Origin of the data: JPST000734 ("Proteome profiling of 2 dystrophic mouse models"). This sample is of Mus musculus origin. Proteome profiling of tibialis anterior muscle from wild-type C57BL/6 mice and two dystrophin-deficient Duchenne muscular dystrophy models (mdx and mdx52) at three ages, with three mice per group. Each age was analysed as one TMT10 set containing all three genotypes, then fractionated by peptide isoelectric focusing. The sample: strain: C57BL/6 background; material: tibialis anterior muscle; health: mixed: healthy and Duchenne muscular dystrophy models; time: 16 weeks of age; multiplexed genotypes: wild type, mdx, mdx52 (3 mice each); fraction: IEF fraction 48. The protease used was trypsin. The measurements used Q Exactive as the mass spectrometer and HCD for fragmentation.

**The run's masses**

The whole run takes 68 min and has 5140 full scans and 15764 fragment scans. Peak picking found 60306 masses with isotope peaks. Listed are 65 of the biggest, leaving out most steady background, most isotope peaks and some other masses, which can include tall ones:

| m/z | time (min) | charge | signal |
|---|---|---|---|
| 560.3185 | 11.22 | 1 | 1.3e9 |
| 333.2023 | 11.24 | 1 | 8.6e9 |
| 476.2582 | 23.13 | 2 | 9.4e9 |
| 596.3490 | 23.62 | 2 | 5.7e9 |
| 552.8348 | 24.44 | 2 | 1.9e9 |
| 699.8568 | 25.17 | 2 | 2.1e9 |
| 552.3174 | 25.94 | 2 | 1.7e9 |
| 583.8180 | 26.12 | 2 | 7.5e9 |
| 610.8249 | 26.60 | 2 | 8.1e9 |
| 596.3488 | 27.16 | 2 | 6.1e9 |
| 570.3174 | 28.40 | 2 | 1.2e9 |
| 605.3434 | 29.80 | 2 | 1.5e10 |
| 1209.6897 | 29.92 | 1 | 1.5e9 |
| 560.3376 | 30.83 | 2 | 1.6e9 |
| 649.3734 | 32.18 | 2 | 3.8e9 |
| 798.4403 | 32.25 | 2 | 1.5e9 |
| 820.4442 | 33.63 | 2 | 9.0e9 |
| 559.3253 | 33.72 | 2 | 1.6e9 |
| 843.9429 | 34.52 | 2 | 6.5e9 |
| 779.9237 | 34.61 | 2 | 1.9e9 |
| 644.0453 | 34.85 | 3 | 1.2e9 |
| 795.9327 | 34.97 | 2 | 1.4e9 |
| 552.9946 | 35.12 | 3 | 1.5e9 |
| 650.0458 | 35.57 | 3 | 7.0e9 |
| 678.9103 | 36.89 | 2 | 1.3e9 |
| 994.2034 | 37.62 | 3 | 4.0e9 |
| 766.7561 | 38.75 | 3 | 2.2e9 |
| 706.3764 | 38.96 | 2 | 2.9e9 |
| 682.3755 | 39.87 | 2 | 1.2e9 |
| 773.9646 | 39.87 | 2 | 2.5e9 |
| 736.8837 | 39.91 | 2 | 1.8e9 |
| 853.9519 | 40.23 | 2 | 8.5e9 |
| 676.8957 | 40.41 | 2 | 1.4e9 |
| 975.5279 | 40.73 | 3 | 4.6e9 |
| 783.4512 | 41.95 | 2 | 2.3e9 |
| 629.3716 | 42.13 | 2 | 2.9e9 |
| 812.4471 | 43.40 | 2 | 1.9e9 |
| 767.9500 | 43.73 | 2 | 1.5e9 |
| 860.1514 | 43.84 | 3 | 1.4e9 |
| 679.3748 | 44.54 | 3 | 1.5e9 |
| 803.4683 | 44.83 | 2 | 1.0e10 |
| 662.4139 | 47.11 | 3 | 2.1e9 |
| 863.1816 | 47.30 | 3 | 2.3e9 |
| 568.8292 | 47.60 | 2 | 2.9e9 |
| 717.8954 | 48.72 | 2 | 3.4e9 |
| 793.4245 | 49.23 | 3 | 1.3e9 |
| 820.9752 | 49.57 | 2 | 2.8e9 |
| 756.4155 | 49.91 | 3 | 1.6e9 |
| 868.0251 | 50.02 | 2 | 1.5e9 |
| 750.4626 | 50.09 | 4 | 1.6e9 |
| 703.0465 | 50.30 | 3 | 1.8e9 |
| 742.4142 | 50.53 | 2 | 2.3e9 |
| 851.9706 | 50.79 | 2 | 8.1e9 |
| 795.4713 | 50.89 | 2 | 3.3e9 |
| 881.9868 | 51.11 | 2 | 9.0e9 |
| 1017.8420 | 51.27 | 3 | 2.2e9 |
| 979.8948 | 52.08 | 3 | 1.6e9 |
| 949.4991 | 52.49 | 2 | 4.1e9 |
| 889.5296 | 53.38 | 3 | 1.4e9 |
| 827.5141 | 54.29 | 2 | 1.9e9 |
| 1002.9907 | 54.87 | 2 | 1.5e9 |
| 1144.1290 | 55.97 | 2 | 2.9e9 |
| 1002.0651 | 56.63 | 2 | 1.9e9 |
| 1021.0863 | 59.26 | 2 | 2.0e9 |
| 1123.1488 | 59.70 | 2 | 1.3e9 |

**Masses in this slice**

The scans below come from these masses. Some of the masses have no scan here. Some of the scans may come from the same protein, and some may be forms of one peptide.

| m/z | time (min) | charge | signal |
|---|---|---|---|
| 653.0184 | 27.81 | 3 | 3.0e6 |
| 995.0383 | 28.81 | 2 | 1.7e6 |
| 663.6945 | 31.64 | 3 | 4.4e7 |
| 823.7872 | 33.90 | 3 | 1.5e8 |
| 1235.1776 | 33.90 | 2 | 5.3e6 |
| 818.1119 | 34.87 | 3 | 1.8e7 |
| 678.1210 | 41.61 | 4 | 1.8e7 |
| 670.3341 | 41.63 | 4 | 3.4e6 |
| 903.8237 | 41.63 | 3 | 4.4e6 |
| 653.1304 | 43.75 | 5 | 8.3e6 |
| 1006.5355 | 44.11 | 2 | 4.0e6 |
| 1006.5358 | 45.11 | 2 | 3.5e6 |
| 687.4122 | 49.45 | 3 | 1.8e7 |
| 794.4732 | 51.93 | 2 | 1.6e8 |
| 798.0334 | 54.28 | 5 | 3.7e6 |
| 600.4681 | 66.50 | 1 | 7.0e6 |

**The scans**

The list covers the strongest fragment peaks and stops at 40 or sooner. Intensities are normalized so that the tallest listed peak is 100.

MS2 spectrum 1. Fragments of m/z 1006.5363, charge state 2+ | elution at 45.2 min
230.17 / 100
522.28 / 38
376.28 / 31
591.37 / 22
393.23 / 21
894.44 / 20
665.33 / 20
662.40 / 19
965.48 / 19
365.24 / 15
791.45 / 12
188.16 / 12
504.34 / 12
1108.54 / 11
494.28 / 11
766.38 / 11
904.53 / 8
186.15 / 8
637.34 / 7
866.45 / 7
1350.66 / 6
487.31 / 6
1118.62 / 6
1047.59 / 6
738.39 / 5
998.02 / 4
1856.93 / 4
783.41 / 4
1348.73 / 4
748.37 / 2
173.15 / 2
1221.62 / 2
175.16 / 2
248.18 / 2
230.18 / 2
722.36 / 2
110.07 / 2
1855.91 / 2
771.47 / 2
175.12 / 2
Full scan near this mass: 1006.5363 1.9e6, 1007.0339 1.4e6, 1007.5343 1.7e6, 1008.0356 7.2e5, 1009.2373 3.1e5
Candidate peptides: {"[TMT6plex]-YEE[Methyl]TQAE[Methyl]LEASQK[TMT6plex]": "90%"}
Assigned peaks: 376.28 [y1 +K[TMT6plex]]; 504.34 [y2 +Q]; 591.37 [y3 +S]; 662.40 [y4 +A]; 791.45 [y5 +E]; 904.53 [y6 +L]; 1047.59 [y7 +E[Methyl]]; 1118.62 [y8 +A]; 393.23 [b1 +[TMT6plex]-Y]; 522.28 [b2 +E]; 665.33 [b3 +E[Methyl]]; 766.38 [b4 +T]; 894.44 [b5 +Q]; 965.48 [b6 +A]; 1108.54 [b7 +E[Methyl]]; 1221.62 [b8 +L]; 1350.66 [b9 +E]; 487.31 [y2-NH3]; 748.37 [b4-H2O]; 365.24 [a1]; 494.28 [a2]; 637.34 [a3]; 738.39 [a4]; 866.45 [a5]; 998.02 [precursor-NH3++]; 230.17 [intact tag]

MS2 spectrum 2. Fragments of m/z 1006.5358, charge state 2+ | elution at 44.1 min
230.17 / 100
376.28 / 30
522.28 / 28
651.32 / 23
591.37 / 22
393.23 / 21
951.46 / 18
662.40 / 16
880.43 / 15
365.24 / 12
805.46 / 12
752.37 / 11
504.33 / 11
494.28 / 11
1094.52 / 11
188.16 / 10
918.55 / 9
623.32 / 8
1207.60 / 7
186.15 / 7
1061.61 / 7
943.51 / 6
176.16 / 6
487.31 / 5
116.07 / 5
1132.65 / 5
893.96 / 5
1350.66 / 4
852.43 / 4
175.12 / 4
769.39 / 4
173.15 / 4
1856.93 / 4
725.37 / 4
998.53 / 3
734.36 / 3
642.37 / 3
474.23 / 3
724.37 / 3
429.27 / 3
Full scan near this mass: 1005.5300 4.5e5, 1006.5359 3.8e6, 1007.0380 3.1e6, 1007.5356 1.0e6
Same precursor as scan 1. A modification may sit on another residue here, which would move the fragments between the two sites. Recurring here: that scan's b1, b2, b9, y1, y2, y3 and y4.
Candidate peptides: {"[TMT6plex]-YEETQAE[Methyl]LE[Methyl]ASQK[TMT6plex]": "90%"}
Assigned peaks: 376.28 [y1 +K[TMT6plex]]; 504.33 [y2 +Q]; 591.37 [y3 +S]; 662.40 [y4 +A]; 805.46 [y5 +E[Methyl]]; 918.55 [y6 +L]; 1061.61 [y7 +E[Methyl]]; 1132.65 [y8 +A]; 393.23 [b1 +[TMT6plex]-Y]; 522.28 [b2 +E]; 651.32 [b3 +E]; 752.37 [b4 +T]; 880.43 [b5 +Q]; 951.46 [b6 +A]; 1094.52 [b7 +E[Methyl]]; 1207.60 [b8 +L]; 1350.66 [b9 +E[Methyl]]; 487.31 [y2-NH3]; 734.36 [b4-H2O]; 365.24 [a1]; 494.28 [a2]; 623.32 [a3]; 724.37 [a4]; 852.43 [a5]; 230.17 [intact tag]

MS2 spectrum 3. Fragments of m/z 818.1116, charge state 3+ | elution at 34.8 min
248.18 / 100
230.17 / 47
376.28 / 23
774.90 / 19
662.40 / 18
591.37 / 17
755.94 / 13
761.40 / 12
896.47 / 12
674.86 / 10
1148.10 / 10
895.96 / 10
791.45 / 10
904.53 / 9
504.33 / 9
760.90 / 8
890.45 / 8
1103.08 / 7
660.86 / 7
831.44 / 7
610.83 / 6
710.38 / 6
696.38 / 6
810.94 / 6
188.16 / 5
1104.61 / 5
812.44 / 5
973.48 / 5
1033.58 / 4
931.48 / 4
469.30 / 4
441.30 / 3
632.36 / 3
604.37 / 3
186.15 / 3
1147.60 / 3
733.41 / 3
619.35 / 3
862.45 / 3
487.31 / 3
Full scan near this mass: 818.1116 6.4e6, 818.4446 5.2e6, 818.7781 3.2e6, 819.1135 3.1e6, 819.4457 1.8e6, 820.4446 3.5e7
Candidate peptides: {"[TMT6plex]-QK[TMT6plex]YEETQ[Ammonia-loss]AELEASQK[TMT6plex]": "40%", "[TMT6plex]-Q[Ammonia-loss]K[TMT6plex]YEETQAELEASQK[TMT6plex]": "35%"}
Localization is not certain.
Assigned peaks, assuming the first: 376.28 [y1 +K[TMT6plex]]; 504.33 [y2 +Q]; 591.37 [y3 +S]; 662.40 [y4 +A]; 791.45 [y5 +E]; 904.53 [y6 +L]; 1033.58 [y7 +E]; 1104.61 [y8 +A]; 619.35 [b6++]; 674.86 [b7++ +Q[Ammonia-loss]]; 710.38 [b8++ +A]; 774.90 [b9++ +E]; 831.44 [b10++ +L]; 895.96 [b11++ +E]; 931.48 [b12++ +A]; 487.31 [y2-NH3]; 610.83 [b6-NH3++]; 812.44 [precursor-NH3+++]; 230.17 [intact tag]; 896.47 [b11++ isotope]

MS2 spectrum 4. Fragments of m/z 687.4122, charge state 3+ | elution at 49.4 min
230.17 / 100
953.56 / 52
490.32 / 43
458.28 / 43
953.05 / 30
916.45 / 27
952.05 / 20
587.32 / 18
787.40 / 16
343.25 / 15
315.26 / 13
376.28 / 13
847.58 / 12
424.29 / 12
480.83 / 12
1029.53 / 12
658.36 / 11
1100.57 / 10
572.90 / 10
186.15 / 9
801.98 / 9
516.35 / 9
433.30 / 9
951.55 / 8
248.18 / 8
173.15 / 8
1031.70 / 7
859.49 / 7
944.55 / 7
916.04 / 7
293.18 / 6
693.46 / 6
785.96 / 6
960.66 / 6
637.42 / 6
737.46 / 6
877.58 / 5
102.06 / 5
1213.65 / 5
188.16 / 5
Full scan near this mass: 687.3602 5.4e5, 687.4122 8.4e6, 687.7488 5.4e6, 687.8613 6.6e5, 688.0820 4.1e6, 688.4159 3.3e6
Candidate peptides: {"[TMT6plex]-LDEAEQ[Deamidated]LALK[TMT6plex]GGK[TMT6plex]": "50%", "[TMT6plex]-LDEAEQ[Deamidated]IALK[TMT6plex]GGK[TMT6plex]": "50%"}
The sequence fits with Ile and with Leu.
Assigned peaks, assuming the first: 376.28 [y1 +K[TMT6plex]]; 433.30 [y2 +G]; 490.32 [y3 +G]; 847.58 [y4 +K[TMT6plex]]; 424.29 [y4++]; 960.66 [y5 +L]; 480.83 [y5++]; 1031.70 [y6 +A]; 516.35 [y6++]; 572.90 [y7++ +L]; 637.42 [y8++ +Q[Deamidated]]; 737.46 [y10++ +AE]; 801.98 [y11++ +E]; 859.49 [y12++ +D]; 343.25 [b1 +[TMT6plex]-L]; 458.28 [b2 +D]; 587.32 [b3 +E]; 658.36 [b4 +A]; 787.40 [b5 +E]; 916.45 [b6 +Q[Deamidated]]; 1029.53 [b7 +L]; 1100.57 [b8 +A]; 1213.65 [b9 +L]; 785.96 [b10++ +K[TMT6plex]]; 315.26 [a1]; 102.06 [Imm-E]; 230.17 [intact tag]

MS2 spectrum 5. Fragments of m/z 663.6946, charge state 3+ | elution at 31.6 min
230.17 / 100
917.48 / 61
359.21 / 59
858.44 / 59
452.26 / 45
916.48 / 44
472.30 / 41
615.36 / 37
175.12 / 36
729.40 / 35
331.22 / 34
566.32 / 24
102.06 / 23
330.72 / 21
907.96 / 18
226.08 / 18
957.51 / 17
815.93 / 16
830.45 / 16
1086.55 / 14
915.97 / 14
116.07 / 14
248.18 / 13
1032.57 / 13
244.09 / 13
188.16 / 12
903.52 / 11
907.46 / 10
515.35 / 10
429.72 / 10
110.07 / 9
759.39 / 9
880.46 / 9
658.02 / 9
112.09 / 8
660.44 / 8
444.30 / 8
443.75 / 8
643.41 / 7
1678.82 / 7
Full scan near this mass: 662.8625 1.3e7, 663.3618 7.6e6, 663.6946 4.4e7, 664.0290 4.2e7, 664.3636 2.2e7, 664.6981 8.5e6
Candidate peptides: {"[TMT6plex]-ELE[Methyl]NEVENEQK[TMT6plex]R": "90%"}
Assigned peaks: 175.12 [y1 +R]; 660.44 [y3 +QK[TMT6plex]]; 330.72 [y3++]; 903.52 [y5 +NE]; 452.26 [y5++]; 1032.57 [y6 +E]; 566.32 [y7++ +V]; 759.39 [y10++ +E[Methyl]NE]; 815.93 [y11++ +L]; 359.21 [b1 +[TMT6plex]-E]; 472.30 [b2 +L]; 615.36 [b3 +E[Methyl]]; 729.40 [b4 +N]; 858.44 [b5 +E]; 957.51 [b6 +V]; 1086.55 [b7 +E]; 515.35 [y2-NH3]; 643.41 [y3-NH3]; 443.75 [y5-NH3++]; 331.22 [a1]; 444.30 [a2]; 830.45 [a5]; 658.02 [precursor-NH3+++]; 226.08 [internal NE-H2O]; 244.09 [internal NE]; 102.06 [Imm-E]; 112.09 [Imm-R-NH3]; 230.17 [intact tag]

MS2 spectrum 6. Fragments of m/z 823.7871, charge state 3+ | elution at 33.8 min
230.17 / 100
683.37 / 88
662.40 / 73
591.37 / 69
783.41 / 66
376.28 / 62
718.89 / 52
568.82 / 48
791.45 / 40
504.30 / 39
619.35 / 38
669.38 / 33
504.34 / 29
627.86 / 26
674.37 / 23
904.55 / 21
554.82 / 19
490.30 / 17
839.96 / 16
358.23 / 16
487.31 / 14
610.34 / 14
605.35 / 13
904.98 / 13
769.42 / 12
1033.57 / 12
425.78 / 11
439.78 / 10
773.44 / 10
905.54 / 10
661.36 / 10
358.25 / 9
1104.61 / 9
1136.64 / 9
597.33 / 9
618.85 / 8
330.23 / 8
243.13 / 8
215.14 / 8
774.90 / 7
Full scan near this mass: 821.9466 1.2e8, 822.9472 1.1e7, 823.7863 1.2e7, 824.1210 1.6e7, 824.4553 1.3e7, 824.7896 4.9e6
Against scan 1, the neutral mass is about 457.28 Da heavier. Recurring here: that scan's y1, y2, y3, y4 and y5.
Candidate peptides: {"[TMT6plex]-QK[TMT6plex]YEETQAELEASQK[TMT6plex]": "99%"}
Assigned peaks: 376.28 [y1 +K[TMT6plex]]; 504.34 [y2 +Q]; 591.37 [y3 +S]; 662.40 [y4 +A]; 791.45 [y5 +E]; 1033.57 [y7 +EL]; 1104.61 [y8 +A]; 358.23 [b1 +[TMT6plex]-Q]; 358.25 [b2++ +K[TMT6plex]]; 439.78 [b3++ +Y]; 504.30 [b4++ +E]; 1136.64 [b5 +E]; 568.82 [b5++]; 619.35 [b6++ +T]; 683.37 [b7++ +Q]; 718.89 [b8++ +A]; 783.41 [b9++ +E]; 839.96 [b10++ +L]; 487.31 [y2-NH3]; 773.44 [y5-H2O]; 610.34 [b6-H2O++]; 674.37 [b7-H2O++]; 774.90 [b9-NH3++]; 330.23 [a1]; 215.14 [internal EL-CO]; 243.13 [internal EL]; 230.17 [intact tag]

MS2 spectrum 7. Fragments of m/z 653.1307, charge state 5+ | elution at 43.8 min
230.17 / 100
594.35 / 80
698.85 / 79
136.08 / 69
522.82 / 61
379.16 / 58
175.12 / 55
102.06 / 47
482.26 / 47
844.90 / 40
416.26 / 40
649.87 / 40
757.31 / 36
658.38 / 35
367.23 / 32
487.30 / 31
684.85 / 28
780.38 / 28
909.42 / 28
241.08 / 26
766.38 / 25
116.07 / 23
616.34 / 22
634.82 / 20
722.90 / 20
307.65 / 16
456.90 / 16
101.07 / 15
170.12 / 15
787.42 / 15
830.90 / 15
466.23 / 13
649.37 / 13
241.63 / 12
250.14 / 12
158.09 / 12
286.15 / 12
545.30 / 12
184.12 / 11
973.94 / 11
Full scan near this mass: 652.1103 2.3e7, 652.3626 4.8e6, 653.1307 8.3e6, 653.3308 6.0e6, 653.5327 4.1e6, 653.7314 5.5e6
Candidate peptides: {"[TMT6plex]-HDC[Carbamidomethyl]DLLREQYEEEQE[Methyl]AK[TMT6plex]AELQR": "85%"}
Assigned peaks: 175.12 [y1 +R]; 416.26 [y3 +LQ]; 545.30 [y4 +E]; 616.34 [y5 +A]; 487.30 [y6++ +K[TMT6plex]]; 522.82 [y7++ +A]; 594.35 [y8++ +E[Methyl]]; 658.38 [y9++ +Q]; 722.90 [y10++ +E]; 787.42 [y11++ +E]; 367.23 [b1 +[TMT6plex]-H]; 184.12 [b1++]; 482.26 [b2 +D]; 241.63 [b2++]; 757.31 [b4 +C[Carbamidomethyl]D]; 379.16 [b4++]; 634.82 [b8++]; 698.85 [b9++ +Q]; 466.23 [b9+++]; 780.38 [b10++ +Y]; 844.90 [b11++ +E]; 909.42 [b12++ +E]; 973.94 [b13++ +E]; 158.09 [y1-NH3]; 286.15 [y2-NH3]; 649.37 [y9-H2O++]; 649.87 [y9-NH3++]; 101.07 [Imm-Q]; 102.06 [Imm-E]; 136.08 [Imm-Y]; 230.17 [intact tag]

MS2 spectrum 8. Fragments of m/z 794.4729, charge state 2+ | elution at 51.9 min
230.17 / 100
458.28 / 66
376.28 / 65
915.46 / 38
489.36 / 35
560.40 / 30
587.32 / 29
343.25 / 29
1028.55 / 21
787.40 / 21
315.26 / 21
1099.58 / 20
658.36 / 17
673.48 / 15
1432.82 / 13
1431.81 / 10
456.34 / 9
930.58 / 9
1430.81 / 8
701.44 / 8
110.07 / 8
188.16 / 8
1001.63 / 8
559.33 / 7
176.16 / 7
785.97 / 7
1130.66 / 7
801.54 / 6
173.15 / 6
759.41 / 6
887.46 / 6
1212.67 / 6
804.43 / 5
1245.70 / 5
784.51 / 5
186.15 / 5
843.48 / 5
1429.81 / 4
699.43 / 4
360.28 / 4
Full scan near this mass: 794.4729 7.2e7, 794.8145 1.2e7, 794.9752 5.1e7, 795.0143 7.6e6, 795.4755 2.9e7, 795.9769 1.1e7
Candidate peptides: {"[TMT6plex]-LDEAEQLALK[TMT6plex]": "50%", "[TMT6plex]-LDEAEQIALK[TMT6plex]": "50%"}
The sequence fits with Ile and with Leu.
Assigned peaks, assuming the first: 376.28 [y1 +K[TMT6plex]]; 489.36 [y2 +L]; 560.40 [y3 +A]; 673.48 [y4 +L]; 801.54 [y5 +Q]; 930.58 [y6 +E]; 1001.63 [y7 +A]; 1130.66 [y8 +E]; 1245.70 [y9 +D]; 343.25 [b1 +[TMT6plex]-L]; 458.28 [b2 +D]; 587.32 [b3 +E]; 658.36 [b4 +A]; 787.40 [b5 +E]; 915.46 [b6 +Q]; 1028.55 [b7 +L]; 1099.58 [b8 +A]; 1212.67 [b9 +L]; 784.51 [y5-NH3]; 315.26 [a1]; 559.33 [a3]; 759.41 [a5]; 887.46 [a6]; 785.97 [precursor-NH3++]; 230.17 [intact tag]

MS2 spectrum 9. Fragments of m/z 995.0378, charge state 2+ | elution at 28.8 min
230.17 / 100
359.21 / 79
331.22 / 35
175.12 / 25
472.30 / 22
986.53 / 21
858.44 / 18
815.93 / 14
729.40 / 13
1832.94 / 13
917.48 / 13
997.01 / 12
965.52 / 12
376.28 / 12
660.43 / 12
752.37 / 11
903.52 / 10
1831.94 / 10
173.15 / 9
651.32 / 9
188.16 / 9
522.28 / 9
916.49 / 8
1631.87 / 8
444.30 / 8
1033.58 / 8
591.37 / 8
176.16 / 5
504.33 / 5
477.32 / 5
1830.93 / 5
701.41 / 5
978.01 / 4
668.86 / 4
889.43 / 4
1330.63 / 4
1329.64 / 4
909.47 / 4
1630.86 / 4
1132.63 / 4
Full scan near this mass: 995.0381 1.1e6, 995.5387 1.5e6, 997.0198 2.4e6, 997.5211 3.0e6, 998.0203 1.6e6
Same neutral mass as scan 5, in a different charge state, but 3 min earlier. The peaks in common include that scan's b1, b2, b4, b5, y1, y3, y5 and y11++.
Candidate peptides: {"[TMT6plex]-ELE[Methyl]NEVENEQK[TMT6plex]R": "85%"}
Assigned peaks: 175.12 [y1 +R]; 660.43 [y3 +QK[TMT6plex]]; 903.52 [y5 +NE]; 1630.86 [y11]; 815.93 [y11++]; 359.21 [b1 +[TMT6plex]-E]; 472.30 [b2 +L]; 729.40 [b4 +E[Methyl]N]; 858.44 [b5 +E]; 1329.64 [b9]; 331.22 [a1]; 444.30 [a2]; 701.41 [a4]; 986.53 [precursor-NH3++]; 230.17 [intact tag]

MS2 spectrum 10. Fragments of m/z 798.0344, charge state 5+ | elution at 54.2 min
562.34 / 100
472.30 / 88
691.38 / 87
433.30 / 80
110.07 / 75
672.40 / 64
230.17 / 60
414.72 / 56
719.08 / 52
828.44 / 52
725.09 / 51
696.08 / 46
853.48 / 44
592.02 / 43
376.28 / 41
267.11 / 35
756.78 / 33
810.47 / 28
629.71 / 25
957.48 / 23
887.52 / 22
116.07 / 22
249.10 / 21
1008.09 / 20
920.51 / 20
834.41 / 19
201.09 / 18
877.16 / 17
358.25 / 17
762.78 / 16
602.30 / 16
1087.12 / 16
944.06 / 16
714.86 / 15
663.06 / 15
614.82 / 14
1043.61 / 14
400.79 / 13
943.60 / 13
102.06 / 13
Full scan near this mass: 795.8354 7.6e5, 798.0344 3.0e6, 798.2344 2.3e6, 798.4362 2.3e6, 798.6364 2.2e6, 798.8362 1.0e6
Candidate peptides: {"[TMT6plex]-K[TMT6plex]QIDQEK[TMT6plex]SELQASLE[Methyl]EAEASLEHEEGK[TMT6plex]": "40%", "[TMT6plex]-K[TMT6plex]QIDQEK[TMT6plex]SELQASLEE[Methyl]AEASLEHEEGK[TMT6plex]": "40%", "[TMT6plex]-K[TMT6plex]QIDQEK[TMT6plex]SELQASLEEAE[Methyl]ASLEHEEGK[TMT6plex]": "10%"}
Localization is not certain.
Assigned peaks, assuming the first: 376.28 [y1 +K[TMT6plex]]; 433.30 [y2 +G]; 562.34 [y3 +E]; 691.38 [y4 +E]; 828.44 [y5 +H]; 414.72 [y5++]; 957.48 [y6 +E]; 614.82 [y9++ +ASL]; 714.86 [y11++ +AE]; 358.25 [b2++ +[TMT6plex]-K[TMT6plex]Q]; 943.60 [b4 +ID]; 472.30 [b4++]; 887.52 [b9++]; 592.02 [b9+++]; 944.06 [b10++ +L]; 629.71 [b10+++]; 1008.09 [b11++ +Q]; 672.40 [b11+++]; 1043.61 [b12++ +A]; 696.08 [b12+++]; 1087.12 [b13++ +S]; 725.09 [b13+++]; 762.78 [b14+++ +L]; 810.47 [b15+++ +E[Methyl]]; 853.48 [b16+++ +E]; 877.16 [b17+++ +A]; 201.09 [internal EA]; 249.10 [internal EH-H2O]; 267.11 [internal EH]; 102.06 [Imm-E]; 110.07 [Imm-H]; 230.17 [intact tag]

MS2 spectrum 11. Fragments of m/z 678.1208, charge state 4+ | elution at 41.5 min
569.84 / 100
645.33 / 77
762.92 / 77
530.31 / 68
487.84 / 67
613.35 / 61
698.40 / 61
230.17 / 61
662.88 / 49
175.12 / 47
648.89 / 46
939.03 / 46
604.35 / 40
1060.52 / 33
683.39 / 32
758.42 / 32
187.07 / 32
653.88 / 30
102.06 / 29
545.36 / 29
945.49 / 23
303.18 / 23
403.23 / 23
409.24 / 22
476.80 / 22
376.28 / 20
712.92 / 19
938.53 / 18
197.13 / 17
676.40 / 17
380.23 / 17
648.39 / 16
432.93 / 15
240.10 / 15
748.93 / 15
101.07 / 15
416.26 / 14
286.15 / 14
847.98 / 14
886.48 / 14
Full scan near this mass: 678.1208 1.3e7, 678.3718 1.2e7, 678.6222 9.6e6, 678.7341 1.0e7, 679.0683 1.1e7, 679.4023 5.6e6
Candidate peptides: {"[TMT6plex]-K[TMT6plex]K[Succinyl]HADSVAELGEQIDNLQR": "90%"}
Assigned peaks: 175.12 [y1 +R]; 303.18 [y2 +Q]; 416.26 [y3 +L]; 530.31 [y4 +N]; 645.33 [y5 +D]; 758.42 [y6 +I]; 886.48 [y7 +Q]; 476.80 [b3++ +[TMT6plex]-K[TMT6plex]K[Succinyl]H]; 569.84 [b5++ +AD]; 380.23 [b5+++]; 613.35 [b6++ +S]; 409.24 [b6+++]; 662.88 [b7++ +V]; 698.40 [b8++ +A]; 762.92 [b9++ +E]; 847.98 [b11++ +LG]; 286.15 [y2-NH3]; 604.35 [b6-H2O++]; 653.88 [b7-H2O++]; 187.07 [internal AD]; 101.07 [Imm-Q]; 102.06 [Imm-E]; 230.17 [intact tag]

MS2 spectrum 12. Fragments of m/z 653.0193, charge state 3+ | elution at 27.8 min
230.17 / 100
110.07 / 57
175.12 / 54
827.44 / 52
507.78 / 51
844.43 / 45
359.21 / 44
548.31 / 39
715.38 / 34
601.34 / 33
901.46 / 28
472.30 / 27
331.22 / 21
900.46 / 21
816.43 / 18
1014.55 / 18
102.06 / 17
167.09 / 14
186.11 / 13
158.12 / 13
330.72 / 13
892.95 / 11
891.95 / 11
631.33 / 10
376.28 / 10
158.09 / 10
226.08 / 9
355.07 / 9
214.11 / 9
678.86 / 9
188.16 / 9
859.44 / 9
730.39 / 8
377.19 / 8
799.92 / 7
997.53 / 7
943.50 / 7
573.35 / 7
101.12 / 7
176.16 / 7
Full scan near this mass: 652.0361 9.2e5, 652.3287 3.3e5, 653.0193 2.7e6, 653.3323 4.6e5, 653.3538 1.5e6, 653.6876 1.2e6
Candidate peptides: {"[TMT6plex]-ELENEVE[Dehydrated]NEQK[TMT6plex]R": "45%", "[TMT6plex]-ELENEVENE[Dehydrated]QK[TMT6plex]R": "45%"}
Localization is not certain.
Assigned peaks, assuming the first: 175.12 [y1 +R]; 330.72 [y3++ +QK[TMT6plex]]; 1014.55 [y6 +E[Dehydrated]NE]; 507.78 [y6++]; 678.86 [y9++ +NEV]; 799.92 [y11++ +LE]; 359.21 [b1 +[TMT6plex]-E]; 472.30 [b2 +L]; 601.34 [b3 +E]; 715.38 [b4 +N]; 844.43 [b5 +E]; 943.50 [b6 +V]; 158.09 [y1-NH3]; 997.53 [y6-NH3]; 548.31 [y7-H2O++]; 331.22 [a1]; 573.35 [a3]; 816.43 [a5]; 226.08 [internal E[Dehydrated]N]; 102.06 [Imm-E]; 230.17 [intact tag]

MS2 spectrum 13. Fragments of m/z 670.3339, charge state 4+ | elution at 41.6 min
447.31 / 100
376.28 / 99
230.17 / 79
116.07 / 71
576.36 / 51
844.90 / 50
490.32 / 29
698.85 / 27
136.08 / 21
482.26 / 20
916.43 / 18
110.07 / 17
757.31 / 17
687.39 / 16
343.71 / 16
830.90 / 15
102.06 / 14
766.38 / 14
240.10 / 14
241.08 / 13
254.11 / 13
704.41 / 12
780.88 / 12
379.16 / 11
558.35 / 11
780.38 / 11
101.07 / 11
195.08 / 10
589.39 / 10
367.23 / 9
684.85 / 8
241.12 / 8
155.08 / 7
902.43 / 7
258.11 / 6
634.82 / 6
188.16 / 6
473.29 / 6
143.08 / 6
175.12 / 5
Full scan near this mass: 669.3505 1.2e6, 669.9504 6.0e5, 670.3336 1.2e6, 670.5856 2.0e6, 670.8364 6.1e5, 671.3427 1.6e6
Against scan 7, the neutral mass is about 583.31 Da lighter. Shared peaks include that scan's b1, b2, b4, b4++, b8++, b9++, b10++ and b11++.
Candidate peptides: {"[TMT6plex]-HDC[Carbamidomethyl]DLLREQYEE[Methyl]E[Methyl]QEAK[TMT6plex]": "85%"}
Assigned peaks: 376.28 [y1 +K[TMT6plex]]; 447.31 [y2 +A]; 576.36 [y3 +E]; 704.41 [y4 +Q]; 367.23 [b1 +[TMT6plex]-H]; 482.26 [b2 +D]; 757.31 [b4 +C[Carbamidomethyl]D]; 379.16 [b4++]; 634.82 [b8++]; 698.85 [b9++ +Q]; 780.38 [b10++ +Y]; 844.90 [b11++ +E]; 916.43 [b12++ +E[Methyl]]; 558.35 [y3-H2O]; 687.39 [y4-NH3]; 343.71 [y4-H2O++]; 240.10 [internal EQ-H2O]; 258.11 [internal EQ]; 101.07 [Imm-Q]; 102.06 [Imm-E]; 110.07 [Imm-H]; 136.08 [Imm-Y]; 230.17 [intact tag]; 780.88 [b10++ isotope]

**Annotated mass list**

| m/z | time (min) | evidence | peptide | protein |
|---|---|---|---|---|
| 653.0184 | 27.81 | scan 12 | [TMT6plex]-ELENEVE[Dehydrated]NEQK[TMT6plex]R (site uncertain) | Myh4 |
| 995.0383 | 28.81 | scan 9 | [TMT6plex]-ELE[Methyl]NEVENEQK[TMT6plex]R | Myh4 |
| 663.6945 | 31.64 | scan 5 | [TMT6plex]-ELE[Methyl]NEVENEQK[TMT6plex]R | Myh4 |
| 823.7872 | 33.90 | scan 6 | [TMT6plex]-QK[TMT6plex]YEETQAELEASQK[TMT6plex] | Myh4 |
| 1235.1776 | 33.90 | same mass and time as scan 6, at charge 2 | [TMT6plex]-QK[TMT6plex]YEETQAELEASQK[TMT6plex] | Myh4 |
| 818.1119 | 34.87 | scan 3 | [TMT6plex]-QK[TMT6plex]YEETQ[Ammonia-loss]AELEASQK[TMT6plex] (only a guess) | Myh4, if the peptide is right |
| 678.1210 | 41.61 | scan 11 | [TMT6plex]-K[TMT6plex]K[Succinyl]HADSVAELGEQIDNLQR | Myh4 (or a close relative) |
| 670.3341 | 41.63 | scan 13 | [TMT6plex]-HDC[Carbamidomethyl]DLLREQYEE[Methyl]E[Methyl]QEAK[TMT6plex] | Myh4 (or a close relative) |
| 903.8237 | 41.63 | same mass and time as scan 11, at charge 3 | [TMT6plex]-K[TMT6plex]K[Succinyl]HADSVAELGEQIDNLQR | Myh4 (or a close relative) |
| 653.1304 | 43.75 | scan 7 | [TMT6plex]-HDC[Carbamidomethyl]DLLREQYEEEQE[Methyl]AK[TMT6plex]AELQR | Myh4 (or a close relative) |
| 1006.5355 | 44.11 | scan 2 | [TMT6plex]-YEETQAE[Methyl]LE[Methyl]ASQK[TMT6plex] | Myh4 |
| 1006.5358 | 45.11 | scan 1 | [TMT6plex]-YEE[Methyl]TQAE[Methyl]LEASQK[TMT6plex] | Myh4 |
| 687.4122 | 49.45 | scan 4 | [TMT6plex]-LDEAEQ[Deamidated]LALK[TMT6plex]GGK[TMT6plex] (I or L uncertain) | Myh4 (or a close relative) |
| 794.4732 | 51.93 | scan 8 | [TMT6plex]-LDEAEQLALK[TMT6plex] (I or L uncertain) | Myh4 (or a close relative) |
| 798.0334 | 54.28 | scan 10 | [TMT6plex]-K[TMT6plex]QIDQEK[TMT6plex]SELQASLE[Methyl]EAEASLEHEEGK[TMT6plex] (site uncertain) | Myh4 |
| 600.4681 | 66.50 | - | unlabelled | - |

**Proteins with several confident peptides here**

- Scans 1, 2, 4, 5, 6, 7, 8, 9, 10, 11, 12 and 13: 9 peptides of Myosin-4 (Myh4, Q5SX39). These scans cover residues 1198-1216, 1342-1363, 1462-1476, 1535-1561, 1801-1813 and 1825-1836 of its 1939 residues. 5 of the peptides could also come from a close relative. Scan 3 may belong here too.